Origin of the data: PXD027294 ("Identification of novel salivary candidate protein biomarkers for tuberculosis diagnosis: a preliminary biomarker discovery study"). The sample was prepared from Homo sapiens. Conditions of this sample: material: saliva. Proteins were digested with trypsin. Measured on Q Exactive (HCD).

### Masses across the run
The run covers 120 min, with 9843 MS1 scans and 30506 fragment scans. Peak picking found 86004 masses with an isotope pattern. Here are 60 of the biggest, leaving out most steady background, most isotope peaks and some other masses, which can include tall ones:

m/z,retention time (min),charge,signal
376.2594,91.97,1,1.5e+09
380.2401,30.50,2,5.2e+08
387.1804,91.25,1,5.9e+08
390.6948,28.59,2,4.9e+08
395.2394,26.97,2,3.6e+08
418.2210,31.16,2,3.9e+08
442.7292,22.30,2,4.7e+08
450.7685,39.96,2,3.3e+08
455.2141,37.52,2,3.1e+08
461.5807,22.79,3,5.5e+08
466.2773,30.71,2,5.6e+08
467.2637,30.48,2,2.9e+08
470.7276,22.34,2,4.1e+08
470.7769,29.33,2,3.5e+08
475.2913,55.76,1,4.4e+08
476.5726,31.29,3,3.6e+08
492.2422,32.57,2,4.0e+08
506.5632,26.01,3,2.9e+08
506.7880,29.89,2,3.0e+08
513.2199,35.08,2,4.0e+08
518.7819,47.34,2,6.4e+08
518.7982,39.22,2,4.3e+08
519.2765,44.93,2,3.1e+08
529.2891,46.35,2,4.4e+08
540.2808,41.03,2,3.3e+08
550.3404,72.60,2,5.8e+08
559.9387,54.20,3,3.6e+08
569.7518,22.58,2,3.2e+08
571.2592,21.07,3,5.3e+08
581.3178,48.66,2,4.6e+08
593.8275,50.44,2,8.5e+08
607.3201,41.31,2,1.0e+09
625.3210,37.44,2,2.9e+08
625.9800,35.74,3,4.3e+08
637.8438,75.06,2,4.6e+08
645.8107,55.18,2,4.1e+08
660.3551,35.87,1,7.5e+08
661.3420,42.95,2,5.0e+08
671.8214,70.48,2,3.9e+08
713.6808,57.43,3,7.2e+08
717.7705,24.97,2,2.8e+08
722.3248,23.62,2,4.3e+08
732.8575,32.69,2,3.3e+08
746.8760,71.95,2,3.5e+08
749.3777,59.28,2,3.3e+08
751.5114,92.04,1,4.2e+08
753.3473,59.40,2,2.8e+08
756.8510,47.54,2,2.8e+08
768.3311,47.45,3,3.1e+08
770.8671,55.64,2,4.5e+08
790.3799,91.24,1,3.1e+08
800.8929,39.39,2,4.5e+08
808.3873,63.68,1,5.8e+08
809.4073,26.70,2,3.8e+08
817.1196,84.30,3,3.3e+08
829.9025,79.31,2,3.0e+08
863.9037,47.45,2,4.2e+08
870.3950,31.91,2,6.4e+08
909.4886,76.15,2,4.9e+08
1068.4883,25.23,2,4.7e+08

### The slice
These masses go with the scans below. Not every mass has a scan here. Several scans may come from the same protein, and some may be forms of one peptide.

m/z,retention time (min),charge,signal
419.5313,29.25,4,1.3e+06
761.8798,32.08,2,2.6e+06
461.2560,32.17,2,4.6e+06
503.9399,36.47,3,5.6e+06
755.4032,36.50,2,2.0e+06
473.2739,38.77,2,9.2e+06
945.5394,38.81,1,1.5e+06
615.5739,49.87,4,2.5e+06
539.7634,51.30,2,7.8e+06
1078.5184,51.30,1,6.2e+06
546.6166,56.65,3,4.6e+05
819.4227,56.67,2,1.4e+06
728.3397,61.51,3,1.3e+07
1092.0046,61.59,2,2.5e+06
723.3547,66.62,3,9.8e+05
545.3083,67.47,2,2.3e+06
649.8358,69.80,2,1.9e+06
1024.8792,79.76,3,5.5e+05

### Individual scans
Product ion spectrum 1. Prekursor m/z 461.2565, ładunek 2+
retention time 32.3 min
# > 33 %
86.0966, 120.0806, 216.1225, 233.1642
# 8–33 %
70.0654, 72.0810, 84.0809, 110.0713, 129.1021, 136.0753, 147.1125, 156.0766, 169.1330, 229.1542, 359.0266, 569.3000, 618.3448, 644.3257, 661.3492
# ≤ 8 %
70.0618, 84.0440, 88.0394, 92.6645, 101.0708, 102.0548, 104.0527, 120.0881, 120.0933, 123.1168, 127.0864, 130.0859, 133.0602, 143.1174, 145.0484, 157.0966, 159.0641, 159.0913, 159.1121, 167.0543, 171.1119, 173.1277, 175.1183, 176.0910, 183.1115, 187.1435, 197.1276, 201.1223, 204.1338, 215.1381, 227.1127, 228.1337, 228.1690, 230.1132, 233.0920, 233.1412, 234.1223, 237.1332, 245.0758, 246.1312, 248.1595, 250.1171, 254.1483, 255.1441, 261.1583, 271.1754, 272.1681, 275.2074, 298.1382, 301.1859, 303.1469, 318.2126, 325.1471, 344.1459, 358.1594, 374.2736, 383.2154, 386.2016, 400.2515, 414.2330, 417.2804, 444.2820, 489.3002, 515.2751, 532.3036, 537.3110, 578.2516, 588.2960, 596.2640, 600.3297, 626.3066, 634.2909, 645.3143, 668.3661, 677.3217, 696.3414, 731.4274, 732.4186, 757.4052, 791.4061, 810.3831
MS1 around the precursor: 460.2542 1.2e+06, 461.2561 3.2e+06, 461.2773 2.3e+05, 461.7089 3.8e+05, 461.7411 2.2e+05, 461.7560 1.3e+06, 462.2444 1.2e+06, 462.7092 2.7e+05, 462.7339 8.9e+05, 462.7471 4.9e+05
Ions assigned: y1 +K at 147.1125 | y2 +K[+43.0058] at 318.2126 | y3 +V at 417.2804 | y4 +D at 532.3036 | y5 +E at 661.3492 | b2 +FL at 261.1583 | y1-H2O at 129.1021 | y1-NH3 at 130.0859 | y2-NH3 at 301.1859 | y3-NH3 at 400.2515 | y4-NH3 at 515.2751 | y5-NH3 at 644.3257 | y6-NH3 at 757.4052 | a2 at 233.1642 | int EDV at 344.1459 | int LED at 358.1594 | int DVK[+43.0058] at 386.2016 | imm(V) at 72.0810 | imm(E-H2O) at 84.0440 | imm(K-NH3) at 84.0809 | imm(L/I) at 86.0966 | imm(D) at 88.0394 | imm(E) at 102.0548 | imm(F) at 120.0806
Match: FLEDVK[+43.0058]K, moderate; else [+43.0058]-FLEDVKK, very low

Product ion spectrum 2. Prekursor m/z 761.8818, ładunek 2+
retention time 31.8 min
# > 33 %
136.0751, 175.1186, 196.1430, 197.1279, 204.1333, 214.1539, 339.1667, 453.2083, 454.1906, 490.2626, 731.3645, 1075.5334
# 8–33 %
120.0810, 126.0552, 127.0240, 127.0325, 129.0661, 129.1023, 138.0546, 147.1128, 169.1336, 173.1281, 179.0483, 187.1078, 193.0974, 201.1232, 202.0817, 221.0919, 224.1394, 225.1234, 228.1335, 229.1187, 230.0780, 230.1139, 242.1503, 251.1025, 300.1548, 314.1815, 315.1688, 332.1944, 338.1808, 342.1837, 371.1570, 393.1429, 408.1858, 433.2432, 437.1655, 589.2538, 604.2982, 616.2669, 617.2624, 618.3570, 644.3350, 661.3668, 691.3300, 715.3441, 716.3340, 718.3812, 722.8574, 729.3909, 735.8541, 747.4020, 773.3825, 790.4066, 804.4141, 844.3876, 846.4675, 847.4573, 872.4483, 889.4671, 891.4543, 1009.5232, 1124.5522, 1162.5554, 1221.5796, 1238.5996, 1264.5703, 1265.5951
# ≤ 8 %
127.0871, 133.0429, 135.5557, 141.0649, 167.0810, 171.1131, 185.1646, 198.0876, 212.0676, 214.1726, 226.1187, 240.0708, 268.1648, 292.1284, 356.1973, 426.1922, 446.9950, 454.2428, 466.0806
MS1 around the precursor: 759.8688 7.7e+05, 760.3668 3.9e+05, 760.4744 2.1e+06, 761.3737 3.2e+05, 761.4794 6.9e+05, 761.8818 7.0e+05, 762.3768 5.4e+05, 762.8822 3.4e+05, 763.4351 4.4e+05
Ions assigned: y1 +K at 147.1128 | y2 +G at 204.1333 | y3 +Q at 332.1944 | y4 +T at 433.2432 | y5 +G at 490.2626 | y6 +K[+43.0058] at 661.3668 | y7 +E at 790.4066 | y8 +V at 889.4671 | b2 +QI at 242.1503 | b3 +N at 356.1973 | y1-H2O at 129.1023 | y2-NH3 at 187.1078 | y3-H2O at 314.1815 | y3-NH3 at 315.1688 | y6-NH3 at 644.3350 | y7-NH3 at 773.3825 | y8-NH3 at 872.4483 | y11-NH3 at 1264.5703 | b2-H2O at 224.1394 | b2-NH3 at 225.1234 | b3-H2O at 338.1808 | b3-NH3 at 339.1667 | b4-H2O at 453.2083 | b4-NH3 at 454.1906 | b5-H2O at 616.2669 | b5-NH3 at 617.2624 | b6-H2O at 715.3441 | b6-NH3 at 716.3340 | b7-H2O at 844.3876 | a2 at 214.1539 | int VE-CO at 201.1232 | int ND-CO at 202.0817 | int IN at 228.1335 | int VE at 229.1187 | int ND at 230.0780 | int TQ at 230.1139 | int NDY at 393.1429 | imm(Y) at 136.0751
Match: QINDYVEK[+43.0058]GTQGK, high

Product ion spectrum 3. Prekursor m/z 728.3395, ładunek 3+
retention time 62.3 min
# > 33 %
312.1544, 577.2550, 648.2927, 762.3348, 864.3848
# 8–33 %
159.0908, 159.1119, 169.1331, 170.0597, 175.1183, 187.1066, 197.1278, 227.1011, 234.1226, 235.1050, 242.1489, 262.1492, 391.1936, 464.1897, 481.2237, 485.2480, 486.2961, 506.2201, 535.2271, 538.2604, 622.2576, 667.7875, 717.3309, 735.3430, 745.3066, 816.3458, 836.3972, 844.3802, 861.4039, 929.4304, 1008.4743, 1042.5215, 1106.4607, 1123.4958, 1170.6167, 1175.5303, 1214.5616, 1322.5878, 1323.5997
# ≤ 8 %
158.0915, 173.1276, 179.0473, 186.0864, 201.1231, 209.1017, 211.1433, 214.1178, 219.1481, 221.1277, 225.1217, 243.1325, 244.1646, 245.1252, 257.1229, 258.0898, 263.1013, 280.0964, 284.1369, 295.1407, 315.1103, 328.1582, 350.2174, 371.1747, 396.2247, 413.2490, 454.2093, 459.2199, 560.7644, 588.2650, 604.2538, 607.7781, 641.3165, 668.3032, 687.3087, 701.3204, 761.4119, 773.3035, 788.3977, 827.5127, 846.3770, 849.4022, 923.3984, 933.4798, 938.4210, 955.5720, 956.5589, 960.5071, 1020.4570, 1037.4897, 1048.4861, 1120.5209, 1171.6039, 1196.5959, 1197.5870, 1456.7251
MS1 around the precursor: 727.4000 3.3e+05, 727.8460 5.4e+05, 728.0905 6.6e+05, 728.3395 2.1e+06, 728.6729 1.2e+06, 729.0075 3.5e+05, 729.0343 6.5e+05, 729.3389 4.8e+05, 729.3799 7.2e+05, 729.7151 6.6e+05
Ions assigned: y1 +R at 175.1183 | y2 +S at 262.1492 | y3 +E at 391.1936 | y4 +D at 506.2201 | y5 +A at 577.2550 | y6 +A at 648.2927 | y7 +N at 762.3348 | y8 +V at 861.4039 | y9 +F at 1008.4743 | y10 +D at 1123.4958 | b3 +YYH at 464.1897 | b4 +A at 535.2271 | b5 +S at 622.2576 | b6 +L at 735.3430 | b7 +E at 864.3848 | b8²⁺ +P at 481.2237 | b10 +VD at 1175.5303 | b10²⁺ at 588.2650 | b11 +F at 1322.5878 | y1-NH3 at 158.0915 | y2-NH3 at 245.1252 | y7-NH3 at 745.3066 | y8-NH3 at 844.3802 | y10-NH3 at 1106.4607 | b5-H2O at 604.2538 | b6-H2O at 717.3309 | b7-H2O at 846.3770 | int PV-CO at 169.1331 | int SL-CO at 173.1276 | int NA at 186.0864 | int PV at 197.1278 | int SL at 201.1231 | int HA at 209.1017 | int VN at 214.1178 | int LE-H2O at 225.1217 | int EP at 227.1011 | int DF-CO at 235.1050 | int LE at 243.1325 | int NAA at 257.1229 | int DF at 263.1013 | int PVD at 312.1544 | int PVDF at 459.2199 | b11 iso1 at 1323.5997
Match: YYHASLEPVDFVNAADESR, very high

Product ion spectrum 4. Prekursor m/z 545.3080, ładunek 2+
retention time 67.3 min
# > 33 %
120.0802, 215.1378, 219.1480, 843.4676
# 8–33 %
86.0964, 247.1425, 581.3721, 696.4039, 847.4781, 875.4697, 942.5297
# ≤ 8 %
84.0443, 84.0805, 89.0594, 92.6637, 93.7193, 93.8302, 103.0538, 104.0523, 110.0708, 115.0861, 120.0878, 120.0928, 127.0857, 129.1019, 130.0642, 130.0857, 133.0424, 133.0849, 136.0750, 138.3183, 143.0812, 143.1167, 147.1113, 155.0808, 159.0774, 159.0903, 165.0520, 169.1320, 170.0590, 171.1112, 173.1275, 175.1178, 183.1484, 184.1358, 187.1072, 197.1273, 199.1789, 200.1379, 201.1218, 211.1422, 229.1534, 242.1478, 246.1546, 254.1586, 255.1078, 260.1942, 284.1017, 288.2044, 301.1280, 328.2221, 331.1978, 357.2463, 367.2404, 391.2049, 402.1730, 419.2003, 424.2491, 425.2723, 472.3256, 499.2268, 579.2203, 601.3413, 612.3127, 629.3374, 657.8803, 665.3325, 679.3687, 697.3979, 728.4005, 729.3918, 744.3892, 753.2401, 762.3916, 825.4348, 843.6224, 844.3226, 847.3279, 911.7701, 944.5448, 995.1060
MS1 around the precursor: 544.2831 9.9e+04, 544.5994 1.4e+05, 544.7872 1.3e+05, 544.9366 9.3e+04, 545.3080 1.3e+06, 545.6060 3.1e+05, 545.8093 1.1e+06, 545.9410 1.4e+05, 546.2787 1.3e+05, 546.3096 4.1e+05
Ions assigned: y2 +PV at 215.1378 | y3 +L at 328.2221 | y4 +P at 425.2723 | y5 +R at 581.3721 | y6 +D at 696.4039 | y7 +F at 843.4676 | y8 +V at 942.5297 | b2 +FV at 247.1425 | b5 +FDR at 665.3325 | b6 +P at 762.3916 | b7 +L at 875.4697 | y2-H2O at 197.1273 | y6-NH3 at 679.3687 | b6-H2O at 744.3892 | a2 at 219.1480 | a7 at 847.4781 | int PL-CO at 183.1484 | int PL at 211.1422 | int RP at 254.1586 | int RPL at 367.2404 | int FDR at 419.2003 | imm(L/I) at 86.0964 | imm(F) at 120.0802
Match: FVFDRPLPV, very high

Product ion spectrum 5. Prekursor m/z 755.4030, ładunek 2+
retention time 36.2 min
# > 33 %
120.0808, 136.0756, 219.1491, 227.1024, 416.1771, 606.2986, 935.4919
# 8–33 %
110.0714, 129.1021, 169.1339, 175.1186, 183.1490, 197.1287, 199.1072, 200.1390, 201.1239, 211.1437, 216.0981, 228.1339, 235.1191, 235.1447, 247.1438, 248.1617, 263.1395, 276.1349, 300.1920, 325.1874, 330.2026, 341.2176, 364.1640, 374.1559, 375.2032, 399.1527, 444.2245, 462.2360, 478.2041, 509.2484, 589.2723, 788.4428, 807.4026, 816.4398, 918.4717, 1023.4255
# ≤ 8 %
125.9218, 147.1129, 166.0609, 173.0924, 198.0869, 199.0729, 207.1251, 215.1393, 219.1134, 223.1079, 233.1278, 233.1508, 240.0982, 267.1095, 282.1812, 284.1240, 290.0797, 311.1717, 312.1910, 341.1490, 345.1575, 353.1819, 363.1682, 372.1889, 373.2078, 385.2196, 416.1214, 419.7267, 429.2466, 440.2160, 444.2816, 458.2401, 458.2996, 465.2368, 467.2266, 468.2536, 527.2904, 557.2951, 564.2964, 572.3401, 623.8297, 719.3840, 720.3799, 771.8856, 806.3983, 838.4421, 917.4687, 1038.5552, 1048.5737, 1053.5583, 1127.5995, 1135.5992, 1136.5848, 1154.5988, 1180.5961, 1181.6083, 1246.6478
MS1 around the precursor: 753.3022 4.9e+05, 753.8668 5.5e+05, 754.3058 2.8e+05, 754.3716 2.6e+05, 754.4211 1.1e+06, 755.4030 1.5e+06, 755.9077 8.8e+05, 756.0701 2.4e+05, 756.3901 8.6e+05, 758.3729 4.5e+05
Ions assigned: y2 +LT at 233.1508 | y3 +P at 330.2026 | y4 +K at 458.2996 | y5 +N at 572.3401 | y7 +HE at 838.4421 | y7²⁺ at 419.7267 | y8 +P at 935.4919 | y8²⁺ at 468.2536 | y9 +L at 1048.5737 | y10 +S at 1135.5992 | b2 +VF at 247.1438 | b3 +Q at 375.2032 | b4 +S at 462.2360 | b10 at 1180.5961 | y2-H2O at 215.1393 | y3-H2O at 312.1910 | y8-H2O at 917.4687 | y8-NH3 at 918.4717 | y11-NH3 at 1246.6478 | y11-NH3²⁺ at 623.8297 | b4-H2O at 444.2245 | a2 at 219.1491 | int FQS-H2O at 345.1575 | int FQS at 363.1682 | int PHE at 364.1640 | int ENK at 372.1889 | int PHEN at 478.2041 | int HENK at 509.2484 | int PHENK at 606.2986 | imm(H) at 110.0714 | imm(F) at 120.0808 | b10 iso1 at 1181.6083
Match: VFQSLPHENKPLT, very high

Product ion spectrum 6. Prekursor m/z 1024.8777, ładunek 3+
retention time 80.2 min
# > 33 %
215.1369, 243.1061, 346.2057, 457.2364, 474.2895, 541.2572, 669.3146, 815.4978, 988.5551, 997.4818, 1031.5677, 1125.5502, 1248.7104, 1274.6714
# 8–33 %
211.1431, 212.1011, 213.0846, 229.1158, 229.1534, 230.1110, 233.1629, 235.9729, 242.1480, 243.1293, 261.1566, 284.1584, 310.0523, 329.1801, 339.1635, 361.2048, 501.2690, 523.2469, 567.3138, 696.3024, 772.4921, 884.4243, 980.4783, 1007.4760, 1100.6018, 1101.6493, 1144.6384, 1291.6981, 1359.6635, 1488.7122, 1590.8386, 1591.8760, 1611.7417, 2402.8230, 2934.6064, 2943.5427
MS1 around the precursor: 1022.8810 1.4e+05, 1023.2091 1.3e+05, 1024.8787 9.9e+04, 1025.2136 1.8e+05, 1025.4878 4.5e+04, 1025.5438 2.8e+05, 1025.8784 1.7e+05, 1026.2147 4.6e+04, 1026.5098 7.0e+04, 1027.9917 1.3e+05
Ions assigned: y3 +VDK at 361.2048 | y4 +L at 474.2895 | y7 +GLK[+43.0058] at 815.4978 | y9 +SE at 1031.5677 | y10 +L at 1144.6384 | y11 +F at 1291.6981 | b2 +TL at 215.1369 | b3 +N at 329.1801 | b4 +Q at 457.2364 | b6 +PD at 669.3146 | b9 +SQL at 997.4818 | b10 +Q at 1125.5502 | y11-NH3 at 1274.6714 | int PDSQL at 541.2572
Match: TLNQPDSQLQLTTGNGLFLSEGLK[+43.0058]LVDK, very low

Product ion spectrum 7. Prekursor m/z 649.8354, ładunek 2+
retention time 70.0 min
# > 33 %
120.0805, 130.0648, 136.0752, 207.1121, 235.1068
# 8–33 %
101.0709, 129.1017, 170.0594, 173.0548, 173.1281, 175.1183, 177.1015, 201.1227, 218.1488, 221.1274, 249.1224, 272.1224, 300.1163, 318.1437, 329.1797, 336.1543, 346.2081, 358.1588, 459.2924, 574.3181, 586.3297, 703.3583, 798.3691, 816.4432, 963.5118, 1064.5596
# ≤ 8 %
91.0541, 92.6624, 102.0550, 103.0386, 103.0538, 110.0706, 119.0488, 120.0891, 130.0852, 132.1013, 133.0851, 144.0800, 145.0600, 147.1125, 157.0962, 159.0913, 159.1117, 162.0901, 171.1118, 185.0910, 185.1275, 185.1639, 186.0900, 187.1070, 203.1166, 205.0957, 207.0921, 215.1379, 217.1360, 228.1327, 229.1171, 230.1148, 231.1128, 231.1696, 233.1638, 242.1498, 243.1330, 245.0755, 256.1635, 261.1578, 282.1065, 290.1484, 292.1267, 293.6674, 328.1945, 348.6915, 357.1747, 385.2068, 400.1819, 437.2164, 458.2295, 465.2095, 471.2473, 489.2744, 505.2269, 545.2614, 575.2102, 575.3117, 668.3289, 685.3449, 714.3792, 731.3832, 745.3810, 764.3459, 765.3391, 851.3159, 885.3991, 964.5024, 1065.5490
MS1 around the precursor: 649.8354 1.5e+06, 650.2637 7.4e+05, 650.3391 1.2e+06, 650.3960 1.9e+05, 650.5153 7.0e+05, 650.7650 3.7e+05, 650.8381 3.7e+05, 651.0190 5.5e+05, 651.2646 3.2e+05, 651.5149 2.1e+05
Ions assigned: y1 +K at 147.1125 | y2 +A at 218.1488 | y3 +Q at 346.2081 | y4 +L at 459.2924 | y5 +D at 574.3181 | y6 +E at 703.3583 | y7 +L at 816.4432 | y8 +F at 963.5118 | y9 +T at 1064.5596 | b2 +SF at 235.1068 | b3 +T at 336.1543 | y1-H2O at 129.1017 | y1-NH3 at 130.0852 | y2-NH3 at 201.1227 | y3-H2O at 328.1945 | y3-NH3 at 329.1797 | y6-H2O at 685.3449 | b3-H2O at 318.1437 | b4-H2O at 465.2095 | a2 at 207.1121 | int LE-CO at 215.1379 | int FT-CO at 221.1274 | int DL at 229.1171 | int FT-H2O at 231.1128 | int FL-CO at 233.1638 | int LQ at 242.1498 | int LE at 243.1330 | int ED at 245.0755 | int FT at 249.1224 | int FL at 261.1578 | int DLQ at 357.1747 | int LED at 358.1588 | int LEDL at 471.2473 | int FLED at 505.2269 | imm(Q) at 101.0709 | imm(E) at 102.0550 | imm(F) at 120.0805
Match: SFTFLEDLQAK, very high

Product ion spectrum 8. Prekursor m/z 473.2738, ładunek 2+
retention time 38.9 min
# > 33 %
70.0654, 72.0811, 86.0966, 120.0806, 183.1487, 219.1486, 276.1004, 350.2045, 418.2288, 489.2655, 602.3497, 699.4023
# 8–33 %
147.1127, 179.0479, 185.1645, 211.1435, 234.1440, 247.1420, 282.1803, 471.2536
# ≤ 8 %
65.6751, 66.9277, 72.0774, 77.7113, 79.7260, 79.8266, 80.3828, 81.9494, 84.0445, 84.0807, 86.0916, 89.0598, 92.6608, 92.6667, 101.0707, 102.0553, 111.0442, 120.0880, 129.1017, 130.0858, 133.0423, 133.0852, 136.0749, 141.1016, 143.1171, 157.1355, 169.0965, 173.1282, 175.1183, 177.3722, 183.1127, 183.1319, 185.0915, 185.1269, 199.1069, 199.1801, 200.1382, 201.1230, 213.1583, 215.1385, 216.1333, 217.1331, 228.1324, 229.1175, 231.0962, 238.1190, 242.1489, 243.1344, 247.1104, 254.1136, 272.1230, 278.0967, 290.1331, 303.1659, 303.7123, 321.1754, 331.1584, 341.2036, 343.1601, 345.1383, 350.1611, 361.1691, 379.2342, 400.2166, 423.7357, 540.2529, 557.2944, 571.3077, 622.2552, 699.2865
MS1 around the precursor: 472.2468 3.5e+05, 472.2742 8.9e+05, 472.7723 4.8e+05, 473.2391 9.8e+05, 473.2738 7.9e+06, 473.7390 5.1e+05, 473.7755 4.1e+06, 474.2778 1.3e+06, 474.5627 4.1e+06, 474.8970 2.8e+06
Ions assigned: y1 +K at 147.1127 | y2 +S at 234.1440 | y3 +S at 321.1754 | y4 +P at 418.2288 | y5 +A at 489.2655 | y6 +L at 602.3497 | y7 +P at 699.4023 | y7²⁺ at 350.2045 | y8²⁺ +F at 423.7357 | b2 +VF at 247.1420 | y1-H2O at 129.1017 | y1-NH3 at 130.0858 | y2-H2O at 216.1333 | y3-H2O at 303.1659 | y4-H2O at 400.2166 | y5-H2O at 471.2536 | a2 at 219.1486 | int AP-CO at 141.1016 | int AP at 169.0965 | int PL-CO at 183.1487 | int PS at 185.0915 | int LA at 185.1269 | int PL at 211.1435 | int PSS-H2O at 254.1136 | int PSS at 272.1230 | int PLA at 282.1803 | int APSS at 343.1601 | int PLAP at 379.2342 | imm(P) at 70.0654 | imm(V) at 72.0811 | imm(K-NH3) at 84.0807 | imm(L/I) at 86.0966 | imm(F) at 120.0806
Match: VFPLAPSSK, very high

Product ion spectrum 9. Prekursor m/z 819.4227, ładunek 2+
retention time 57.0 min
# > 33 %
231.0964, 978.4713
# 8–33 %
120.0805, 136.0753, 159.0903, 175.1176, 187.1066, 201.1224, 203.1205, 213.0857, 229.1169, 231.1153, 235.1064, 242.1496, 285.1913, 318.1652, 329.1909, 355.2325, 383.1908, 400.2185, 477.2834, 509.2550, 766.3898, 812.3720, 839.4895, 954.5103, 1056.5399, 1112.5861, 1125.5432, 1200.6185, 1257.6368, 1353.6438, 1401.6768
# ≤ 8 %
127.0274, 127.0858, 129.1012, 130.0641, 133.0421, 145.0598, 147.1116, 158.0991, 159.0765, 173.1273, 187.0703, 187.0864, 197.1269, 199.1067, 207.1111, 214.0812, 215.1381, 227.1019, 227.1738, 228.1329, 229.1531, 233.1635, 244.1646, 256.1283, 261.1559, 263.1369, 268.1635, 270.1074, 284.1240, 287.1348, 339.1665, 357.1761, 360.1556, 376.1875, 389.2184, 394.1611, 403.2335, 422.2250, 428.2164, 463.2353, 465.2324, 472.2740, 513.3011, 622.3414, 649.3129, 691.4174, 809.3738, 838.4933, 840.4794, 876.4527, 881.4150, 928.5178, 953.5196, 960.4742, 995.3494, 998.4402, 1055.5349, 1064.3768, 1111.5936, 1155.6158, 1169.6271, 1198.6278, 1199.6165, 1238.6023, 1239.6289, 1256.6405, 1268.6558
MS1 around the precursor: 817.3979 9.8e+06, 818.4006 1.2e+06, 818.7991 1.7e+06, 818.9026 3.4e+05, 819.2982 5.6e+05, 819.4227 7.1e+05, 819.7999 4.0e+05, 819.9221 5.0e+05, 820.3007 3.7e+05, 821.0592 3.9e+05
Ions assigned: y1 +K at 147.1116 | y4 +SST at 422.2250 | y5 +S at 509.2550 | y6 +I at 622.3414 | y8 +GS at 766.3898 | y9 +D at 881.4150 | y10 +P at 978.4713 | y11 +F at 1125.5432 | y12 +L at 1238.6023 | y13 +D at 1353.6438 | b2 +IK[+43.0058] at 285.1913 | b3 +D at 400.2185 | b4 +L at 513.3011 | b8²⁺ at 465.2324 | y1-H2O at 129.1012 | y3-NH3 at 318.1652 | y10-H2O at 960.4742 | b2-NH3 at 268.1635 | b3-NH3 at 383.1908 | b7-NH3²⁺ at 428.2164 | b10-H2O at 1111.5936 | b11-H2O at 1198.6278 | int PDG at 270.1074 | int FPD at 360.1556 | int DLF at 376.1875 | imm(F) at 120.0805
Match: IK[+43.0058]DLFPDGSISSSTK, high

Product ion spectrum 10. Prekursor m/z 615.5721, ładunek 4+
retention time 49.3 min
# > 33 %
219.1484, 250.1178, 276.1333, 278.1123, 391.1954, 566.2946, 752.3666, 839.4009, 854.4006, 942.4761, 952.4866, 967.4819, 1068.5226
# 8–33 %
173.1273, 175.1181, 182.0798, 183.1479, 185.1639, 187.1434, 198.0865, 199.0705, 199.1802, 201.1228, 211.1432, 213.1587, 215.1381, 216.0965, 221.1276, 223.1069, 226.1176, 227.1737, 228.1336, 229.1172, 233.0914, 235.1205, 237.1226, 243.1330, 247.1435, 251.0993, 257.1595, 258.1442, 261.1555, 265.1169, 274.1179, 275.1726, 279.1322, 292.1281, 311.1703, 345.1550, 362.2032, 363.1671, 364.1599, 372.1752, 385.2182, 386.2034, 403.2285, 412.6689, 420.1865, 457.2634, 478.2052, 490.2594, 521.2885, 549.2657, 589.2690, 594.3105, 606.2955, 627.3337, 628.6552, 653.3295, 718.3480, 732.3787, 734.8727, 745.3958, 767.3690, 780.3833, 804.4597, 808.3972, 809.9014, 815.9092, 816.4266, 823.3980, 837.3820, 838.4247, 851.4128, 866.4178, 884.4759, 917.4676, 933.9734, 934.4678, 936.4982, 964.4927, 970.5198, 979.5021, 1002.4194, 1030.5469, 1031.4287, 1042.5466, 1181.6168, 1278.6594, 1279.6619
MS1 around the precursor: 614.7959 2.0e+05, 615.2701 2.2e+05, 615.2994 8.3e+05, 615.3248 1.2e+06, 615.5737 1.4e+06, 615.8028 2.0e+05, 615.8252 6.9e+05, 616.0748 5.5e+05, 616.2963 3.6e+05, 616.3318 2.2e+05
Ions assigned: y2 +NK at 261.1555 | y3 +T at 362.2032 | y4 +Q at 490.2594 | y5 +Y at 653.3295 | y6 +N at 767.3690 | y7 +S at 854.4006 | y8 +L at 967.4819 | y9 +T at 1068.5226 | y10 +L at 1181.6168 | y11 +P at 1278.6594 | y16²⁺ at 942.4761 | y16³⁺ at 628.6552 | y18²⁺ +SL at 1042.5466 | b2 +VF at 247.1435 | y4-NH3²⁺ at 237.1226 | y7-NH3 at 837.3820 | y14-H2O²⁺ at 816.4266 | y16-NH3²⁺ at 933.9734 | a2 at 219.1484 | int FQS-H2O at 345.1550 | int FQS at 363.1671 | int PHE at 364.1599 | int PHEN at 478.2052 | int PHENK at 606.2955 | y16-NH3²⁺ iso1 at 934.4678 | y11 iso1 at 1279.6619
Match: VFQSLPHENKPLTLSNYQTNK picked at isotope +1, moderate; else VFQ[+0.9840]SLPHENKPLTLSNYQTNK, very low

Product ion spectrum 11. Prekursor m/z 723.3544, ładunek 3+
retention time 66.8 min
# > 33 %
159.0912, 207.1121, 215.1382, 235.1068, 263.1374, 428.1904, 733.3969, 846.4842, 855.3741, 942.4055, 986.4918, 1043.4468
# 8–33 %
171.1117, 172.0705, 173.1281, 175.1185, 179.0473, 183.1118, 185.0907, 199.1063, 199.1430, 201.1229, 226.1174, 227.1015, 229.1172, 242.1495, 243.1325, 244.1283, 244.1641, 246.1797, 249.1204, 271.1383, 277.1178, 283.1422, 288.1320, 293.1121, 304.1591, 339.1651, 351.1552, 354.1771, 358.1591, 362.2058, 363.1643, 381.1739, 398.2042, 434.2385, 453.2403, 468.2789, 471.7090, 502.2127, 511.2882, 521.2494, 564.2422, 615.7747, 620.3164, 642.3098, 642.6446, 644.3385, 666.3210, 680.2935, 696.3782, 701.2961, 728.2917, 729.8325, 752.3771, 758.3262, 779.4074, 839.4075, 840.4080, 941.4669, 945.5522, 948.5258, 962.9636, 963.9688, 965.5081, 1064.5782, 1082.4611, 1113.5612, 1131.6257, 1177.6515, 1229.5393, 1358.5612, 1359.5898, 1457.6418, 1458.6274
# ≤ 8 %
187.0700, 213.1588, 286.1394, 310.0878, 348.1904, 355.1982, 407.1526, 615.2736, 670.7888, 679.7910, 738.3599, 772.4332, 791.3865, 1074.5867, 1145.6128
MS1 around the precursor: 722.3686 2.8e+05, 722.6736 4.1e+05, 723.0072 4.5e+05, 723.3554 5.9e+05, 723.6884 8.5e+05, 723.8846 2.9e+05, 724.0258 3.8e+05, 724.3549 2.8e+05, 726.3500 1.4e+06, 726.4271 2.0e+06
Ions assigned: y1 +R at 175.1185 | y2 +E at 304.1591 | y4 +ME at 564.2422 | y5 +H at 701.2961 | y5²⁺ at 351.1552 | y6 +G at 758.3262 | y7 +P at 855.3741 | y7²⁺ at 428.1904 | y8 +S at 942.4055 | y8²⁺ at 471.7090 | y9 +T at 1043.4468 | y10 +W at 1229.5393 | y10²⁺ at 615.2736 | y11 +E at 1358.5612 | y11²⁺ at 679.7910 | y12 +V at 1457.6418 | y16²⁺ at 962.9636 | y16³⁺ at 642.3098 | b2 +[+43.0058]-IS at 244.1283 | y11-H2O²⁺ at 670.7888 | b2-H2O at 226.1174 | int TSP at 286.1394 | int PEK at 355.1982 | int PEKL at 468.2789 | imm(W) at 159.0912 | y10²⁺ iso1 at 615.7747 | y16³⁺ iso1 at 642.6446 | y11²⁺ iso1 at 680.2935
Match: [+43.0058]-ISPEKLVEWTSPGHMEER, low; else ISPEK[+43.0058]LVEWTSPGHMEER, very low

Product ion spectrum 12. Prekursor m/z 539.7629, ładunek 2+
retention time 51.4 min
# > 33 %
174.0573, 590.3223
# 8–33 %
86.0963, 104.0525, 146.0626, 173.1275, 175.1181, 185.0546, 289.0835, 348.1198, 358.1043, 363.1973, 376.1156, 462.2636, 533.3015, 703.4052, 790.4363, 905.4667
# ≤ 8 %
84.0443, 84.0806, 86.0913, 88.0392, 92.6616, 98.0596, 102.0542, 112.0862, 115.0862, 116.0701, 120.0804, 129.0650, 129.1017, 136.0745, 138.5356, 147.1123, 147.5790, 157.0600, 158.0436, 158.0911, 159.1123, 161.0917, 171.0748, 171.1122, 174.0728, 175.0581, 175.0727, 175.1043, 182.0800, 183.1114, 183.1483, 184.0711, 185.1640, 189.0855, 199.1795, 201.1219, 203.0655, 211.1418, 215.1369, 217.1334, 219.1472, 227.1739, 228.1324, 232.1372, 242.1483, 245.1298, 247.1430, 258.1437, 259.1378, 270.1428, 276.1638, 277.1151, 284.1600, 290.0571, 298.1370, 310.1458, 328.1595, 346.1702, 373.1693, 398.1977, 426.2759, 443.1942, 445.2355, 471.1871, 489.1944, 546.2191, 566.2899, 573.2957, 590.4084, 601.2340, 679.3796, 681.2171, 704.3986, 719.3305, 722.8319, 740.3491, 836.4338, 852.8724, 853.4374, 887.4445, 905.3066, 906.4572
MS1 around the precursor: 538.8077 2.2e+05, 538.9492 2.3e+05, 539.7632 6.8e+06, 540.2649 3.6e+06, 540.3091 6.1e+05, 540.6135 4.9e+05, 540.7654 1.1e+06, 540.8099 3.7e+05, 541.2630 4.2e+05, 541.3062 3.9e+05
Ions assigned: y1 +R at 175.1181 | y2 +T at 276.1638 | y3 +S at 363.1973 | y4 +V at 462.2636 | y5 +A at 533.3015 | y6 +G at 590.3223 | y7 +L at 703.4052 | y8 +S at 790.4363 | y9 +D at 905.4667 | b1 +[+42.0106]-M at 174.0573 | b2 +D at 289.0835 | b3 +S at 376.1156 | b4 +L at 489.1944 | b5 +G at 546.2191 | y1-NH3 at 158.0911 | y2-NH3 at 259.1378 | y3-NH3 at 346.1702 | y4-NH3 at 445.2355 | y6-NH3 at 573.2957 | y9-H2O at 887.4445 | b3-H2O at 358.1043 | b4-H2O at 471.1871 | a1 at 146.0626 | a3 at 348.1198 | int GA at 129.0650 | int ST-CO at 161.0917 | int ST-H2O at 171.0748 | int LG at 171.1122 | int SL-CO at 173.1275 | int SL-H2O at 183.1114 | int DS-H2O at 185.0546 | int ST at 189.0855 | int SL at 201.1219 | int DS at 203.0655 | int GAV at 228.1324 | int LGA at 242.1483 | int SLG at 258.1437 | int DSLG at 373.1693 | imm(L/I) at 86.0963 | imm(D) at 88.0392 | imm(M) at 104.0525 | imm(R-NH3) at 112.0862
Match: [+42.0106]-MDSLGAVSTR, very high

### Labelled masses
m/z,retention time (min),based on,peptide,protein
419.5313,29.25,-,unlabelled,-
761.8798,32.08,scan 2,QINDYVEK[+43.0058]GTQGK,SERPINA1
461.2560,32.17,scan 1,FLEDVK[+43.0058]K (uncertain),"SERPINA1, if the peptide is right"
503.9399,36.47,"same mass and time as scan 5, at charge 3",VFQSLPHENKPLT,CSTB
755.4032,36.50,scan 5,VFQSLPHENKPLT,CSTB
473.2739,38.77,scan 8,VFPLAPSSK,Immunoglobulin gamma-1 heavy chain (P0DOX5) (or a close relative)
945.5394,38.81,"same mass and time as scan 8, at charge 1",VFPLAPSSK,Immunoglobulin gamma-1 heavy chain (P0DOX5) (or a close relative)
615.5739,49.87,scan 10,VFQSLPHENKPLTLSNYQTNK picked at isotope +1 (uncertain),CSTB
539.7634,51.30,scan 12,[+42.0106]-MDSLGAVSTR,SERPINB13
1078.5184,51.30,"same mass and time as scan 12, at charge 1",[+42.0106]-MDSLGAVSTR,SERPINB13
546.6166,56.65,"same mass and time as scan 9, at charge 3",IK[+43.0058]DLFPDGSISSSTK,SERPINB13
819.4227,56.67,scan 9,IK[+43.0058]DLFPDGSISSSTK,SERPINB13
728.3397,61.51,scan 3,YYHASLEPVDFVNAADESR,SERPINB13
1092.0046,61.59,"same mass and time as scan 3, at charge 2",YYHASLEPVDFVNAADESR,SERPINB13
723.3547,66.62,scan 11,[+43.0058]-ISPEKLVEWTSPGHMEER (site uncertain),SERPINB13
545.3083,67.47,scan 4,FVFDRPLPV,PSMA1
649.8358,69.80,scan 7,SFTFLEDLQAK,SERPINB13
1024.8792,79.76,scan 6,TLNQPDSQLQLTTGNGLFLSEGLK[+43.0058]LVDK (only a guess),"SERPINA1, if the peptide is right"

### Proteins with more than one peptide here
- Scans 3, 7, 9, 11 and 12: 5 peptides of Serpin B13 (SERPINB13, Q9UIV8). These scans cover residues 1-10, 127-145, 160-174, 221-231 and 262-279 of its 391 residues.
- Scans 5 and 10: 2 peptides of Cystatin-B (CSTB, P04080). These scans cover residues 69-89 of its 98 residues.